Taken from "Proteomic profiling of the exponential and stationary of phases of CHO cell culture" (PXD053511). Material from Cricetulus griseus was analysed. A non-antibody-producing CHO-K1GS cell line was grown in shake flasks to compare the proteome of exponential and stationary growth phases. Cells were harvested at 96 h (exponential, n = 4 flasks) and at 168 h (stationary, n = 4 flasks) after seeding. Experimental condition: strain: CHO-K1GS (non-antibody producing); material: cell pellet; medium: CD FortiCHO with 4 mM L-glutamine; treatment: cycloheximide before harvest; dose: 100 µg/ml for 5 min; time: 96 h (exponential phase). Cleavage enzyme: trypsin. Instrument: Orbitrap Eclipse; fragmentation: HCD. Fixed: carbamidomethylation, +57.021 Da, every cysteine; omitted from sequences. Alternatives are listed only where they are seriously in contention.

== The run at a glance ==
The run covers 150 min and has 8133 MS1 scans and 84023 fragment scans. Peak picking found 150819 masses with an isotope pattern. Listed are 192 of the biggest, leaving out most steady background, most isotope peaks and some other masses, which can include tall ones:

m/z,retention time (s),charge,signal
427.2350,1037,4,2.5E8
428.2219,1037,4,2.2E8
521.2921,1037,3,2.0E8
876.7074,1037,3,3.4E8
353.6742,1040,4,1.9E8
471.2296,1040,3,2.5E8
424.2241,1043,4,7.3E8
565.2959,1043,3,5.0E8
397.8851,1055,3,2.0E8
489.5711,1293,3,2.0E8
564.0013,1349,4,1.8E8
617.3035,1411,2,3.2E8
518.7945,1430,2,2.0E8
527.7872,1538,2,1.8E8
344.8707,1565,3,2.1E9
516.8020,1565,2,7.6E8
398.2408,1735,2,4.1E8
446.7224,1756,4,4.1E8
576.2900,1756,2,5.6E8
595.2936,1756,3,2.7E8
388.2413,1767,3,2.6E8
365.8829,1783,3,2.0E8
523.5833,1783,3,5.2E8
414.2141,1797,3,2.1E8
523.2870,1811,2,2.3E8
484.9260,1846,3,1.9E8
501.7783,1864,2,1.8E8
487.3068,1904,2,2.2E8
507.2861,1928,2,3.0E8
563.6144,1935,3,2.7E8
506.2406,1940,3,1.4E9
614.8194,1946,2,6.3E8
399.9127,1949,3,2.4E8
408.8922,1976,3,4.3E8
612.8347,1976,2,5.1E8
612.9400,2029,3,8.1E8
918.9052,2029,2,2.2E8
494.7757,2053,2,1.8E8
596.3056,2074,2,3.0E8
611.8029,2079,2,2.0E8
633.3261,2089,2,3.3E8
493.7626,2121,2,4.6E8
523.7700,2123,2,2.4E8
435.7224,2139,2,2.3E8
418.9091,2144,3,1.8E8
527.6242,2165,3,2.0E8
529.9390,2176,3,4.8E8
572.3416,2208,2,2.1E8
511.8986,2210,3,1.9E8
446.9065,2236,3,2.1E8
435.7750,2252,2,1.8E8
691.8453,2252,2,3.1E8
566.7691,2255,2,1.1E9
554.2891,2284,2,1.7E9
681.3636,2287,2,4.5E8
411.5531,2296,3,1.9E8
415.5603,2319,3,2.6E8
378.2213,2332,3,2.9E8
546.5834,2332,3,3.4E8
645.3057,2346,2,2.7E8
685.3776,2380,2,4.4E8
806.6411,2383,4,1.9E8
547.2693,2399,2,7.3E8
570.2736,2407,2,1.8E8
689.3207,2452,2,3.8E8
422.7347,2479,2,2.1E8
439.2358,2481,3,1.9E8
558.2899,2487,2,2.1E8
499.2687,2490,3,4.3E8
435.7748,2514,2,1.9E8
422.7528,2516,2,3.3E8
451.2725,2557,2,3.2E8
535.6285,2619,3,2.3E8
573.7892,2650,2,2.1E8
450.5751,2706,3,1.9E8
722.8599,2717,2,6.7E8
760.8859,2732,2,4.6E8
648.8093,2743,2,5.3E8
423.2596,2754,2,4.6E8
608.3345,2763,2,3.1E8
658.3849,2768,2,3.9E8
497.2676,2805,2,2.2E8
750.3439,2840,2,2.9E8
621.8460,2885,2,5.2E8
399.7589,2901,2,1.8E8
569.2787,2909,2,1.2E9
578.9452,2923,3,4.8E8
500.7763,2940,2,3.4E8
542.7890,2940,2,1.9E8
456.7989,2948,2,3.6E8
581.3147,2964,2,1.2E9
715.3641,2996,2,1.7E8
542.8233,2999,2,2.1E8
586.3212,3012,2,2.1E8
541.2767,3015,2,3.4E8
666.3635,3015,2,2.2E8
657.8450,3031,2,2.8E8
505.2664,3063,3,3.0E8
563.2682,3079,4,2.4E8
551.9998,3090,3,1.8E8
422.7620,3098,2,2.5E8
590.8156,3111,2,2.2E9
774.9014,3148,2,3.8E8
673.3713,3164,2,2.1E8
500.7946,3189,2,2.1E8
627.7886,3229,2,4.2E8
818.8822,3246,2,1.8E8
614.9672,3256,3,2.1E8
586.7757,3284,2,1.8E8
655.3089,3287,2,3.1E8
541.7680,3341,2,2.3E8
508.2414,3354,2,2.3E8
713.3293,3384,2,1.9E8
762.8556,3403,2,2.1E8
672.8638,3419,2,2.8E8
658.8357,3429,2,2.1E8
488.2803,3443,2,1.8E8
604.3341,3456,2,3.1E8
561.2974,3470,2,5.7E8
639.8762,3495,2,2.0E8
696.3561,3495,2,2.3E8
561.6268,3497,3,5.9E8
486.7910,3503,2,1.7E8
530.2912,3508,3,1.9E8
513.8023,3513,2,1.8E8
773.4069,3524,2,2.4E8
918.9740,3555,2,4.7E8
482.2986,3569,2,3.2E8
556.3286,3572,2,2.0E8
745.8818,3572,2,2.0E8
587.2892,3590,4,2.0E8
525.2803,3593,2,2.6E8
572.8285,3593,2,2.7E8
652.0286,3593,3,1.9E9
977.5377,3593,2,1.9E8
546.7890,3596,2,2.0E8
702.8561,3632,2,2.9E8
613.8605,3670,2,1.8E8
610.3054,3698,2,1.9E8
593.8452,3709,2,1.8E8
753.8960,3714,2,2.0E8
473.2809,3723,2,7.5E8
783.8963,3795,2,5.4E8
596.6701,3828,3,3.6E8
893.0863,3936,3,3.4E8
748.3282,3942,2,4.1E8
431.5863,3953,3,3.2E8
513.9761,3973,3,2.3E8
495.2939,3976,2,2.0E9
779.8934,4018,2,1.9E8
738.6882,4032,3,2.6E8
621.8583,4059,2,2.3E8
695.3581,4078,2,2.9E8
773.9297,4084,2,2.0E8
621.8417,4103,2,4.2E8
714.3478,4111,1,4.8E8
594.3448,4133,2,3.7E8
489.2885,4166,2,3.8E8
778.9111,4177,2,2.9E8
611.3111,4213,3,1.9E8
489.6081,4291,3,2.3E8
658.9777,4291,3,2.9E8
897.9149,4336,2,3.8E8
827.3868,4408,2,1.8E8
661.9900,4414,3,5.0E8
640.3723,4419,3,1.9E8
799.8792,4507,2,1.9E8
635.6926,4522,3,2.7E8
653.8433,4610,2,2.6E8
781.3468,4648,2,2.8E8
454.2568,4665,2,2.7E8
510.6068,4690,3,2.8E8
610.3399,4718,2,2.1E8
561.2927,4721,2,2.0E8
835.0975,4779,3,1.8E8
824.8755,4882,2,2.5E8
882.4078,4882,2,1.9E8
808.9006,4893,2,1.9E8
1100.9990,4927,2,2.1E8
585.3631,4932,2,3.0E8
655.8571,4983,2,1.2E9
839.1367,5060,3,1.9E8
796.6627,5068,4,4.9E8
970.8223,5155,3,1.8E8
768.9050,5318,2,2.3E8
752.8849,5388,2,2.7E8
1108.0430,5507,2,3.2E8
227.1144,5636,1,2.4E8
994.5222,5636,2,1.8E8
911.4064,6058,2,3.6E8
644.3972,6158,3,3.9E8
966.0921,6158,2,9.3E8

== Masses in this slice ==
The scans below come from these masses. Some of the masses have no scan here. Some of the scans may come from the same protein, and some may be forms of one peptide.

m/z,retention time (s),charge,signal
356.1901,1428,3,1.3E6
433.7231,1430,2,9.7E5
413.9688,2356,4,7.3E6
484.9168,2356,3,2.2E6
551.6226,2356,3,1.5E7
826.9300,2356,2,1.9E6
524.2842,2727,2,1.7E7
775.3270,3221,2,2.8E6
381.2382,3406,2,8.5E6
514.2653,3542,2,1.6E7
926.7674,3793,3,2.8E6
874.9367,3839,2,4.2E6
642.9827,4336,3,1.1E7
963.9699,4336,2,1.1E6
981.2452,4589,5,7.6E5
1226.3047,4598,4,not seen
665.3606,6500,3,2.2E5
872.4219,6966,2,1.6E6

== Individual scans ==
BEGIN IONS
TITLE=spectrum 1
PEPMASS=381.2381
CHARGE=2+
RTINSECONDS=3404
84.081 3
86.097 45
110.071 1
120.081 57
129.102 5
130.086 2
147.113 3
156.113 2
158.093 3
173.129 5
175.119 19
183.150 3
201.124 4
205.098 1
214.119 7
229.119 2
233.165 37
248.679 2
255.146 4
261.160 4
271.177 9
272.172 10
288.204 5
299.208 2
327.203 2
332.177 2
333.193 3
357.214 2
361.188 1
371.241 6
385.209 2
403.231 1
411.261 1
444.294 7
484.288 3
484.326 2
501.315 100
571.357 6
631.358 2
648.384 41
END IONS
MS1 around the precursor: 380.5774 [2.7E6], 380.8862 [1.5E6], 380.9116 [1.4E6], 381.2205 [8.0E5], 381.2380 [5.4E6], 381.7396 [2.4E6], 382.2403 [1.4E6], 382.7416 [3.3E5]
Candidate: LFGGVLR
Conf.: 0.99
Other possibilities: -
Interpreted peaks:
- immonium L/I, 86.10
- immonium F, 120.08
- y1-NH3+, 158.09
- y1+, 175.12
- int(FG), 205.10
- int(GGV), 214.12
- a2+, 233.17
- b2+, 261.16
- y2-NH3+, 271.18
- y2+, 288.20
- int(GGVL), 327.20
- int(FGGV), 361.19
- y4+, 444.29
- y5-NH3+, 484.29
- y5+, 501.32
- y6-NH3+, 631.36
- y6+, 648.38
Likely interfering peptide: LKDIVSLVPR/3 at m/z 380.58, with y2+ 272.17, b3+ 357.21, y3+ 371.24, y4+ 484.33, y5+ 571.36

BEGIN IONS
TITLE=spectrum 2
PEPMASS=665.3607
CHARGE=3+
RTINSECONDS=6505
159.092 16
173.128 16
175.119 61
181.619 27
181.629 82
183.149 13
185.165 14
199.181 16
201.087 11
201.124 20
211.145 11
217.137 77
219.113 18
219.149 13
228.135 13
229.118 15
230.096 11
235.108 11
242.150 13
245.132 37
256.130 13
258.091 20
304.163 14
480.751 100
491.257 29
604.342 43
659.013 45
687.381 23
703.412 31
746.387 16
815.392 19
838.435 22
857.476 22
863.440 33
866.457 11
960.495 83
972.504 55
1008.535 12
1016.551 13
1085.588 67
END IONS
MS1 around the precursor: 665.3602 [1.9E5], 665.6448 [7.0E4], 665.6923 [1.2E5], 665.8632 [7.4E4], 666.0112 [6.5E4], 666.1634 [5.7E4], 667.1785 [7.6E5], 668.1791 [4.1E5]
Candidate: AFVQQLFSLPCVISQTR
Conf.: 0.98
Other possibilities: -
Interpreted peaks:
- y1+, 175.12
- b2+, 219.11
- y8++, 480.75
- y4+, 491.26
- y5+, 604.34
- b6+, 687.38
- y6+, 703.41
- y7+, 863.44
- y8+, 960.50
- b9-H2O+, 1016.55

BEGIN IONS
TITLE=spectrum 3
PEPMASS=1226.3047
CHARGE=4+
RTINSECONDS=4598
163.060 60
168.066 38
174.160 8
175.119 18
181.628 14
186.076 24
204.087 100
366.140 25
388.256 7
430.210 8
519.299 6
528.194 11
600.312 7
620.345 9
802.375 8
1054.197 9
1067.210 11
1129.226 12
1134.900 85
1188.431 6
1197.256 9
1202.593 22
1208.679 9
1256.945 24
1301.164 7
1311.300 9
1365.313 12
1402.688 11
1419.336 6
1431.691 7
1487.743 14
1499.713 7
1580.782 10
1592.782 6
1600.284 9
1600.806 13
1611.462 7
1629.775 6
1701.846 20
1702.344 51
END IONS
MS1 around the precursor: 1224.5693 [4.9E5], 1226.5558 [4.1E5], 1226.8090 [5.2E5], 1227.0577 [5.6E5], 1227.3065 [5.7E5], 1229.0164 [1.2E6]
Candidate: DKWGLSDEHFQPRPEAVQFVN(HexNAc2Hex8)VTMLQK
Conf.: 0.90
Other possibilities: -
Interpreted peaks:
- ox HexNAc-2H2O, 168.07
- ox HexNAc-H2O, 186.08
- ox HexNAc, 204.09
- ox HexHexNAc, 366.14
- y3+, 388.26
- b3+, 430.21
- y4+, 519.30
- ox Hex2HexNAc, 528.19
- b5+, 600.31
- y5+, 620.35
- b7+, 802.38
- Y0+++, 1067.21
- Y1+++, 1134.90
- Y2+++, 1202.59
- Y1++, 1701.85
- Y1++ isotope, 1702.34

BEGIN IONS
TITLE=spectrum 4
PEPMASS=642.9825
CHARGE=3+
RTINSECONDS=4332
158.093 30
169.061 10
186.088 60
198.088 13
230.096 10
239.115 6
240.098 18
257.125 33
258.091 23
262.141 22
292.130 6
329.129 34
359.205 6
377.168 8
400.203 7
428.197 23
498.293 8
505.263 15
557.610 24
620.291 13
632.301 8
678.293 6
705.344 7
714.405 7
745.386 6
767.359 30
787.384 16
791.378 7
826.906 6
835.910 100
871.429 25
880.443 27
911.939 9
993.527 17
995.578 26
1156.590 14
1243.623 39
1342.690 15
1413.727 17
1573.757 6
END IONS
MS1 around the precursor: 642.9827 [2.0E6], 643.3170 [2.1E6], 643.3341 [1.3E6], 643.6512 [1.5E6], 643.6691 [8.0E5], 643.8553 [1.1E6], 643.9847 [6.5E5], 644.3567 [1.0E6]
Candidate: NAAPCAVSYLLFDKDDK
Conf.: 0.99
Other possibilities: -
Interpreted peaks:
- a2+, 158.09
- b2-NH3+, 169.06
- b2+, 186.09
- int(PC-CO), 230.10
- b3-H2O+, 239.12
- b3-NH3+, 240.10
- b3+, 257.13
- int(PC), 258.09
- y2+, 262.14
- int(APC), 329.13
- y3+, 377.17
- int(PCAV), 428.20
- y4+, 505.26
- y14+++, 557.61
- y5+, 620.29
- int(PCAVSY), 678.29
- y6+, 767.36
- y13++, 787.38
- y14-H2O++, 826.91
- y14++, 835.91
- y15++, 871.43
- y7+, 880.44
- y8+, 993.53
- y9+, 1156.59
- y10+, 1243.62
- y11+, 1342.69
- y12+, 1413.73
- y13+, 1573.76

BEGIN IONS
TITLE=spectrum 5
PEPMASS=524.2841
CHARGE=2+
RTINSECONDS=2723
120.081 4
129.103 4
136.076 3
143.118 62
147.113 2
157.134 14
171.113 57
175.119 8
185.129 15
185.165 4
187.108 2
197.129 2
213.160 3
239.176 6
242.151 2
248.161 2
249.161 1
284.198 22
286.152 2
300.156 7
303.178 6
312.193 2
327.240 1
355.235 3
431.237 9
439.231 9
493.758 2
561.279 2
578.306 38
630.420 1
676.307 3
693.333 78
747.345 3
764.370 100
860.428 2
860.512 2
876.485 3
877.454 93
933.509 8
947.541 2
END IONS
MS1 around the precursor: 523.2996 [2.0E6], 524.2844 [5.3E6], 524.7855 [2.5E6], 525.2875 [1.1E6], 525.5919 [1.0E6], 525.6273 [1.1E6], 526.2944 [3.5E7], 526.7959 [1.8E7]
Candidate: AVLADFQQR
Conf.: 0.99
Other possibilities: -
Interpreted peaks:
- immonium F, 120.08
- a2+, 143.12
- int(LA-CO), 157.13
- b2+, 171.11
- y1+, 175.12
- int(LA), 185.13
- int(VL-CO), 185.17
- int(VL), 213.16
- b3+, 284.20
- y2-NH3+, 286.15
- int(LAD), 300.16
- y2+, 303.18
- a4+, 327.24
- b4+, 355.24
- y3+, 431.24
- y7++, 439.23
- y4-NH3+, 561.28
- y4+, 578.31
- y5-NH3+, 676.31
- y5+, 693.33
- y6-NH3+, 747.35
- y6+, 764.37
- y7-NH3+, 860.43
- y7+, 877.45

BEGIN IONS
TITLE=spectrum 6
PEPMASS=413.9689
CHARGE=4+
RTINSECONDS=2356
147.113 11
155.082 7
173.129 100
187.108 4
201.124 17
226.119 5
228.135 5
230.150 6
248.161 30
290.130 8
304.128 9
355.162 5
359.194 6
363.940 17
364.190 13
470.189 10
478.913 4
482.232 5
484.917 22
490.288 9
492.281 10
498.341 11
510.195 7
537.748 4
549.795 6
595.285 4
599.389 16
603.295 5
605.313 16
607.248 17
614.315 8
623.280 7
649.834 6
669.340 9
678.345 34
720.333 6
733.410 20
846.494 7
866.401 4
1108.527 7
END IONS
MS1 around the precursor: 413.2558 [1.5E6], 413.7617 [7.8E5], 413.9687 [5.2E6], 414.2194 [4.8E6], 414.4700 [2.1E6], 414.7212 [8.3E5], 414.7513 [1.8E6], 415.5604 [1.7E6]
Candidate: SLPGAEDHIKDLETK
Conf.: 0.99
Other possibilities: -
Interpreted peaks:
- y1+, 147.11
- int(PG), 155.08
- a2+, 173.13
- b2+, 201.12
- int(PGA), 226.12
- y2-H2O+, 230.15
- y2+, 248.16
- int(PGAE), 355.16
- y3-H2O+, 359.19
- y13++++, 363.94
- y13++++ isotope, 364.19
- int(PGAED), 470.19
- y13+++, 484.92
- y4+, 490.29
- y8++, 492.28
- y9++, 549.80
- y5+, 605.31
- int(PGAEDH), 607.25
- y10++, 614.32
- y11++, 649.83
- y12-H2O++, 669.34
- y12++, 678.35
- y6+, 733.41
- y7+, 846.49

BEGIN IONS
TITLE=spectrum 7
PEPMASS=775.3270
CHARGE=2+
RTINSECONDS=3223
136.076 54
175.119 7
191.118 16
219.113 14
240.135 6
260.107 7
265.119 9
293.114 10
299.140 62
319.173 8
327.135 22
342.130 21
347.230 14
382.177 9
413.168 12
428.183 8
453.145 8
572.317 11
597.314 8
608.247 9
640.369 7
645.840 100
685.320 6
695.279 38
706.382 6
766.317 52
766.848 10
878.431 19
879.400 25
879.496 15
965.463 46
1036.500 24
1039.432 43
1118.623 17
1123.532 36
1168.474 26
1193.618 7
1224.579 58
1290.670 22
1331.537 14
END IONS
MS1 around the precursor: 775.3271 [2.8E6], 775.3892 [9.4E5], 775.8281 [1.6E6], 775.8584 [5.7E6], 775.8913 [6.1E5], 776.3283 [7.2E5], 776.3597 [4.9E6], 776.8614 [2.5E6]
Candidate: AFYECLASCEGSR
Conf.: 0.99
Other possibilities: -
Interpreted peaks:
- immonium Y, 136.08
- y1+, 175.12
- a2+, 191.12
- b2+, 219.11
- y3+, 319.17
- b3+, 382.18
- int(YEC), 453.15
- y5+, 608.25
- y6+, 695.28
- y7+, 766.32
- y8+, 879.40
- y9+, 1039.43
- y10+, 1168.47
- y11+, 1331.54
Likely interfering peptide: YYTSASGDEMVSLK/2 at m/z 775.86, with b2+ 327.14, y3+ 347.23, b3+ 428.18, y6+ 706.38, y8+ 878.43, y9+ 965.46, y10+ 1036.50, y11+ 1123.53, y12+ 1224.58

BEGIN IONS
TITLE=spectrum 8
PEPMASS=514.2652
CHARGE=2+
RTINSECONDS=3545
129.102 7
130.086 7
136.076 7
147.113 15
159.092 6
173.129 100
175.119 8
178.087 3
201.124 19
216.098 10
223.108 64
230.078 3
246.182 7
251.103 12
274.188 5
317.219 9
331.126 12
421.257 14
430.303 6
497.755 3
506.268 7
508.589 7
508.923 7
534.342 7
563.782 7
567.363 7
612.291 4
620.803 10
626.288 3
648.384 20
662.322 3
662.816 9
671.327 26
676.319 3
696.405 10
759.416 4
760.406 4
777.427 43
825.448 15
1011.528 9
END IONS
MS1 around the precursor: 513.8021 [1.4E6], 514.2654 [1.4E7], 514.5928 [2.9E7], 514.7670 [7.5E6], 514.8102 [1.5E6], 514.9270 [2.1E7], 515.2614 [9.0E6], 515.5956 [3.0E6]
Candidate: SYENLFVR
Conf.: 0.99
Other possibilities: -
Interpreted peaks:
- immonium Y, 136.08
- y1+, 175.12
- a2+, 223.11
- b2+, 251.10
- y2+, 274.19
- y3+, 421.26
- y4+, 534.34
- y5+, 648.38
- y6-H2O+, 759.42
- y6-NH3+, 760.41
- y6+, 777.43
Likely interfering peptide: SLTNDWEEHLAVK/3 at m/z 514.59, with y1+ 147.11, b2+ 201.12, y2+ 246.18, y3+ 317.22, y4+ 430.30, y5+ 567.36, y6+ 696.41, y7+ 825.45, y8+ 1011.53

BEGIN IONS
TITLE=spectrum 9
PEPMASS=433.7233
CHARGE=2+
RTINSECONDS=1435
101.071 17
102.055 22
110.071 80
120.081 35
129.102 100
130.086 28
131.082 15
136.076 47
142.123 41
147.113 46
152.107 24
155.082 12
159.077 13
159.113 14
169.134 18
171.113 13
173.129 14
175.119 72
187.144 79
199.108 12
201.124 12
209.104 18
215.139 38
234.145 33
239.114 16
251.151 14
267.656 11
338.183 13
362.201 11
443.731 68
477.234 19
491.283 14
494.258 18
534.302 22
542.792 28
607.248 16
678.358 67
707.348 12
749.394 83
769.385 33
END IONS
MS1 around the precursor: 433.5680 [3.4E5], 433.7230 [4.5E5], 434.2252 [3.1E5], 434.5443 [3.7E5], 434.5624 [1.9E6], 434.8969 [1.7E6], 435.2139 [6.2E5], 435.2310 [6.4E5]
Candidate: PGAEDHIK
Conf.: 0.70
Other possibilities: -
Interpreted peaks:
- immonium E, 102.06
- immonium H, 110.07
- y1-H2O+, 129.10
- y1-NH3+, 130.09
- y1+, 147.11
- b2+, 155.08
- b6+, 607.25
- y7+, 769.39

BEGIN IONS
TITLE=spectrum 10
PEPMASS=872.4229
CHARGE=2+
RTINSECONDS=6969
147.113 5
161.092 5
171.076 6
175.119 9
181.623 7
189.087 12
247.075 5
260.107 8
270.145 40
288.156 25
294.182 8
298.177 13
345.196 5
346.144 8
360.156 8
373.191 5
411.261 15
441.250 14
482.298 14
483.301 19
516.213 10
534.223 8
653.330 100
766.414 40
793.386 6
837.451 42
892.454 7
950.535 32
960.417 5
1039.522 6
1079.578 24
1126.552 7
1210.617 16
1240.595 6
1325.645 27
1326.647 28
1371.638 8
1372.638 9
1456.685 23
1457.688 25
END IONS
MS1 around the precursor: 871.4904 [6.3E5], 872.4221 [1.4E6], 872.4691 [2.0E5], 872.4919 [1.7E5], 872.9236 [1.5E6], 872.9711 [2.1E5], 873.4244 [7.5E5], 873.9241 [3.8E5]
Candidate: TSVMDMELALPDFFK
Conf.: 0.99
Other possibilities: -
Interpreted peaks:
- y1+, 147.11
- a2+, 161.09
- b2-H2O+, 171.08
- b2+, 189.09
- int(MD), 247.08
- b3-H2O+, 270.15
- b3+, 288.16
- y2+, 294.18
- int(VMD), 346.14
- int(PDF), 360.16
- y3+, 441.25
- b5-H2O+, 516.21
- b5+, 534.22
- y5+, 653.33
- y6+, 766.41
- y7+, 837.45
- y8+, 950.54
- b9-H2O+, 960.42
- y9+, 1079.58
- y10+, 1210.62
- y11+, 1325.65
- y11+ isotope, 1326.65
- y12+, 1456.69
- y12+ isotope, 1457.69

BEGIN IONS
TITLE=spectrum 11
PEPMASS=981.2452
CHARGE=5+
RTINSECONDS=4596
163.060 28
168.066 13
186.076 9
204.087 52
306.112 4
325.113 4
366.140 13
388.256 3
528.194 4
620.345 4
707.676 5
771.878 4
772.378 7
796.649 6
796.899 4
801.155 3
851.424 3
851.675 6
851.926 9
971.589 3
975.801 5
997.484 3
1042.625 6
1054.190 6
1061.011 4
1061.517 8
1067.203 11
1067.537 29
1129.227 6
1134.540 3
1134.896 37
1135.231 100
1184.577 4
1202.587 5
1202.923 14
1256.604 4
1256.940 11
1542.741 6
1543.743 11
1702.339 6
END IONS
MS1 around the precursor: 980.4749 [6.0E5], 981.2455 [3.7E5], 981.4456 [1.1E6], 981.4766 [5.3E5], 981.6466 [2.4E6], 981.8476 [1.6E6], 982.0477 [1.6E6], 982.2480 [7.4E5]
Candidate: unidentified

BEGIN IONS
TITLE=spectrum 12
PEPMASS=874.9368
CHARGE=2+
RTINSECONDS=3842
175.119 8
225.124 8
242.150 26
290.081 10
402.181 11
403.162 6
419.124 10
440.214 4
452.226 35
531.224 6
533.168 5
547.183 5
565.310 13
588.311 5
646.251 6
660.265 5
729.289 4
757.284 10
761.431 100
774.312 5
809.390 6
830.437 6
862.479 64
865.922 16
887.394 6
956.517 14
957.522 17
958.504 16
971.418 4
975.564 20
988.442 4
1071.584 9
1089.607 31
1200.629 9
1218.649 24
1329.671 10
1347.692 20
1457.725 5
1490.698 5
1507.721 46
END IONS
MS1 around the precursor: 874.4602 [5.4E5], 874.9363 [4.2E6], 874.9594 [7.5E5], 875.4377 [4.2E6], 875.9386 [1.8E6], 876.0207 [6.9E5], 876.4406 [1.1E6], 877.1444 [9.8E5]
Candidate: IQCEENLTPVIGGYR
Conf.: 0.99
Other possibilities: -
Interpreted peaks:
- y1+, 175.12
- b2-NH3+, 225.12
- b2+, 242.15
- int(CE), 290.08
- b3+, 402.18
- int(CEE), 419.12
- y4+, 452.23
- b4+, 531.22
- int(CEEN), 533.17
- int(QCEE), 547.18
- y5+, 565.31
- b5+, 660.27
- b6-NH3+, 757.28
- y7+, 761.43
- b6+, 774.31
- y14-H2O++, 809.39
- y8+, 862.48
- b7+, 887.39
- b8-NH3+, 971.42
- y9+, 975.56
- b8+, 988.44
- y10+, 1089.61
- y11-H2O+, 1200.63
- y11+, 1218.65
- y12-H2O+, 1329.67
- y12+, 1347.69
- y13-NH3+, 1490.70
- y13+, 1507.72

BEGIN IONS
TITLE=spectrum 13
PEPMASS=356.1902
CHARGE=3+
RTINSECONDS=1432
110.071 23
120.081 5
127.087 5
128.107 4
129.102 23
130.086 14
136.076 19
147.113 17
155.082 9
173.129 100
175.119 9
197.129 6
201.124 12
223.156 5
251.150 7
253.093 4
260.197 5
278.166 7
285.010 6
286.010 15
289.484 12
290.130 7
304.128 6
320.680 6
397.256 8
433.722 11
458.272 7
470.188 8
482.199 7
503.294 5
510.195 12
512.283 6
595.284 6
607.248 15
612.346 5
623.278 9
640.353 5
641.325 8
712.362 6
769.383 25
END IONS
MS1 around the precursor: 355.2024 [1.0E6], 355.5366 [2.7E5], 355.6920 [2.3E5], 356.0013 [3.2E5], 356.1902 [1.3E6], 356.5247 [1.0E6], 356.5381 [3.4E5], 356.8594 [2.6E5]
Compared with scan 6, this peptide measures about 586.30 Da lighter. The peaks in common include that scan's b2+ and y1+. Shifted by that mass, divided by the ion's charge: scan 6's y7+ to 260.20 (y2+ here), y13+++ to 289.48 (y8+++ here).
Candidate: SLPGAEDHIK
Conf.: 0.99
Other possibilities: -
Interpreted peaks:
- immonium H, 110.07
- int(PG-CO), 127.09
- y1-H2O+, 129.10
- y1-NH3+, 130.09
- y1+, 147.11
- int(PG), 155.08
- a2+, 173.13
- b2+, 201.12
- int(HI-CO), 223.16
- int(HI), 251.15
- int(DH), 253.09
- y2+, 260.20
- y8+++, 289.48
- y3+, 397.26
- y8++, 433.72
- int(PGAED), 470.19
- y4+, 512.28
- int(PGAEDH), 607.25
- y5+, 641.33
- y6+, 712.36
- y7+, 769.38

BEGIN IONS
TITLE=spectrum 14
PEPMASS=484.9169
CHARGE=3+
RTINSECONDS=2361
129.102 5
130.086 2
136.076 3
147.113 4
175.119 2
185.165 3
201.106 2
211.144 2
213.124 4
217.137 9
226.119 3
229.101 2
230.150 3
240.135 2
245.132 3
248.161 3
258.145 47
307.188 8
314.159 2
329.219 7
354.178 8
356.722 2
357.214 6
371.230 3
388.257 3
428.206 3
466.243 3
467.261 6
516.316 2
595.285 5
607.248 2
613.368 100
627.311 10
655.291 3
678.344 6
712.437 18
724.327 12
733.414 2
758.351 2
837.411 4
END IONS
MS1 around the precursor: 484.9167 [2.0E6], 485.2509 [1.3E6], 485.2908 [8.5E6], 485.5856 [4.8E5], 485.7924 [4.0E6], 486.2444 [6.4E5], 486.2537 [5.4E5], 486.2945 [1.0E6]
Compared with scan 6, this peptide measures about 200.12 Da lighter. The two peak together, so the shorter may have broken off the longer in the ion source. Shared peaks include that scan's y1+, y2+, y6+ and y12++.
Candidate: PGAEDHIKDLETK
Conf.: 0.90
Other possibilities: -
Interpreted peaks:
- y1-H2O+, 129.10
- y1-NH3+, 130.09
- y1+, 147.11
- b3+, 226.12
- y2-H2O+, 230.15
- y2+, 248.16
- b6+, 607.25
- y12++, 678.34
- y6+, 733.41

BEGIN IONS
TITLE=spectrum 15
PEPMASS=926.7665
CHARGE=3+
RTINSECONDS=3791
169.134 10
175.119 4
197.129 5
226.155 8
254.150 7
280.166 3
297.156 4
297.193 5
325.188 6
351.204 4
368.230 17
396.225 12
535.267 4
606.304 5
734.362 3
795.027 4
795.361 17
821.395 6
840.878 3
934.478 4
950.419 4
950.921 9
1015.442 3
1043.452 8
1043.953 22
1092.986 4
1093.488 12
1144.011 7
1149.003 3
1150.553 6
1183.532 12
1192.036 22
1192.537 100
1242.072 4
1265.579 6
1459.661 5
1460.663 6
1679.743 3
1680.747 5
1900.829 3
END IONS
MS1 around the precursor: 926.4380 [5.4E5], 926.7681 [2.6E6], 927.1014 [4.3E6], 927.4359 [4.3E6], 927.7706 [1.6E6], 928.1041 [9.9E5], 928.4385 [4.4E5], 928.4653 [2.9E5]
Candidate: AAGPVPTVGEGYGYGHDSELSQASAAMR
Conf.: 0.99
Other possibilities: -
Interpreted peaks:
- int(PV-CO), 169.13
- y1+, 175.12
- int(PV), 197.13
- int(GPV), 254.15
- b4+, 297.16
- int(AGPV), 325.19
- int(GPVP), 351.20
- a5+, 368.23
- b5+, 396.23
- y5+, 535.27
- y6+, 606.30
- y7+, 734.36
- y8+, 821.40
- y9+, 934.48
- y18++, 950.42
- y20++, 1043.45
- y21++, 1092.99
- y11+, 1150.55
- y23-NH3++, 1183.53
- y23++, 1192.04
- b25-H2O++, 1192.54
- y12+, 1265.58
- y14+, 1459.66
- y14+ isotope, 1460.66
- y16+, 1679.74
- y16+ isotope, 1680.75

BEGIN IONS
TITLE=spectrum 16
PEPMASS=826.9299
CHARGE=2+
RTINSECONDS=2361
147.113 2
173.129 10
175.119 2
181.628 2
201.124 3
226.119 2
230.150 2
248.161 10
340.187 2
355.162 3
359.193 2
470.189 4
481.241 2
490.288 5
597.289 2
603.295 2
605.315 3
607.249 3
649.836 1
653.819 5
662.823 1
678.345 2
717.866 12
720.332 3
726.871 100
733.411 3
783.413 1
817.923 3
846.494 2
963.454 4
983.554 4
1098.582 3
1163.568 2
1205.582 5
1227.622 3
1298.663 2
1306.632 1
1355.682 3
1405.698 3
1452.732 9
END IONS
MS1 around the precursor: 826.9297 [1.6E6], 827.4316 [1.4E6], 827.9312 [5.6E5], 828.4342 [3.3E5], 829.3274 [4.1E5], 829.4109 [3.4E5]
The same neutral mass as scan 6, in a different charge state and at about the same time. The peaks in common include scan 6's y1+, y2+, y4+, y5+, y6+, y7+, y11++ and y12++.
Candidate: SLPGAEDHIKDLETK
Conf.: 0.99
Other possibilities: -
Interpreted peaks:
- y1+, 147.11
- a2+, 173.13
- b2+, 201.12
- int(PGA), 226.12
- y2-H2O+, 230.15
- y2+, 248.16
- int(PGAE), 355.16
- y3-H2O+, 359.19
- int(PGAED), 470.19
- y4+, 490.29
- y5+, 605.32
- int(PGAEDH), 607.25
- y11++, 649.84
- y12++, 678.35
- y13-H2O++, 717.87
- y13++, 726.87
- y6+, 733.41
- y14++, 783.41
- parent-H2O++, 817.92
- y7+, 846.49
- y8+, 983.55
- y9+, 1098.58
- b11+, 1163.57
- y10+, 1227.62
- y11+, 1298.66
- y12+, 1355.68
- b13+, 1405.70
- y13+, 1452.73

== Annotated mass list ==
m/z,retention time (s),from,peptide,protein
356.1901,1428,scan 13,SLPGAEDHIK,Crtap
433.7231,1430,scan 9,PGAEDHIK (uncertain),"Crtap, if the peptide is right"
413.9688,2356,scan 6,SLPGAEDHIKDLETK,Crtap
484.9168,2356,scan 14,PGAEDHIKDLETK,Crtap
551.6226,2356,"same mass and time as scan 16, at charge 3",SLPGAEDHIKDLETK,Crtap
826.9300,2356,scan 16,SLPGAEDHIKDLETK,Crtap
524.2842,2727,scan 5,AVLADFQQR,Crtap
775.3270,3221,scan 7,AFYECLASCEGSR,Crtap
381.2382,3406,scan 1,LFGGVLR,Crtap
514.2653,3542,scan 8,SYENLFVR,Crtap
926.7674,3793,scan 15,AAGPVPTVGEGYGYGHDSELSQASAAMR,RNA binding motif protein 4 (G3I4K9)
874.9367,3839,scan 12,IQCEENLTPVIGGYR,Crtap
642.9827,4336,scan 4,NAAPCAVSYLLFDKDDK,Crtap
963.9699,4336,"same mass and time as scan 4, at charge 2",NAAPCAVSYLLFDKDDK,Crtap
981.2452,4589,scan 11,unknown,-
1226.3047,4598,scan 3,DKWGLSDEHFQPRPEAVQFVN(HexNAc2Hex8)VTMLQK,Crtap
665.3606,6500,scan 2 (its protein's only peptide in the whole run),AFVQQLFSLPCVISQTR,Kdm5a (rests on one peptide)
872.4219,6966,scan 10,TSVMDMELALPDFFK,Crtap

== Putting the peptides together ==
- Scans 1, 3, 4, 5, 6, 7, 8, 10, 12, 13, 14 and 16: 11 peptides of Cartilage-associated protein (Crtap, A0A9J7FY62). These scans cover residues 180-186, 209-217, 262-284, 296-323, 347-361, 385-401 and 415-441 of its 473 residues. Scan 9 may belong here too.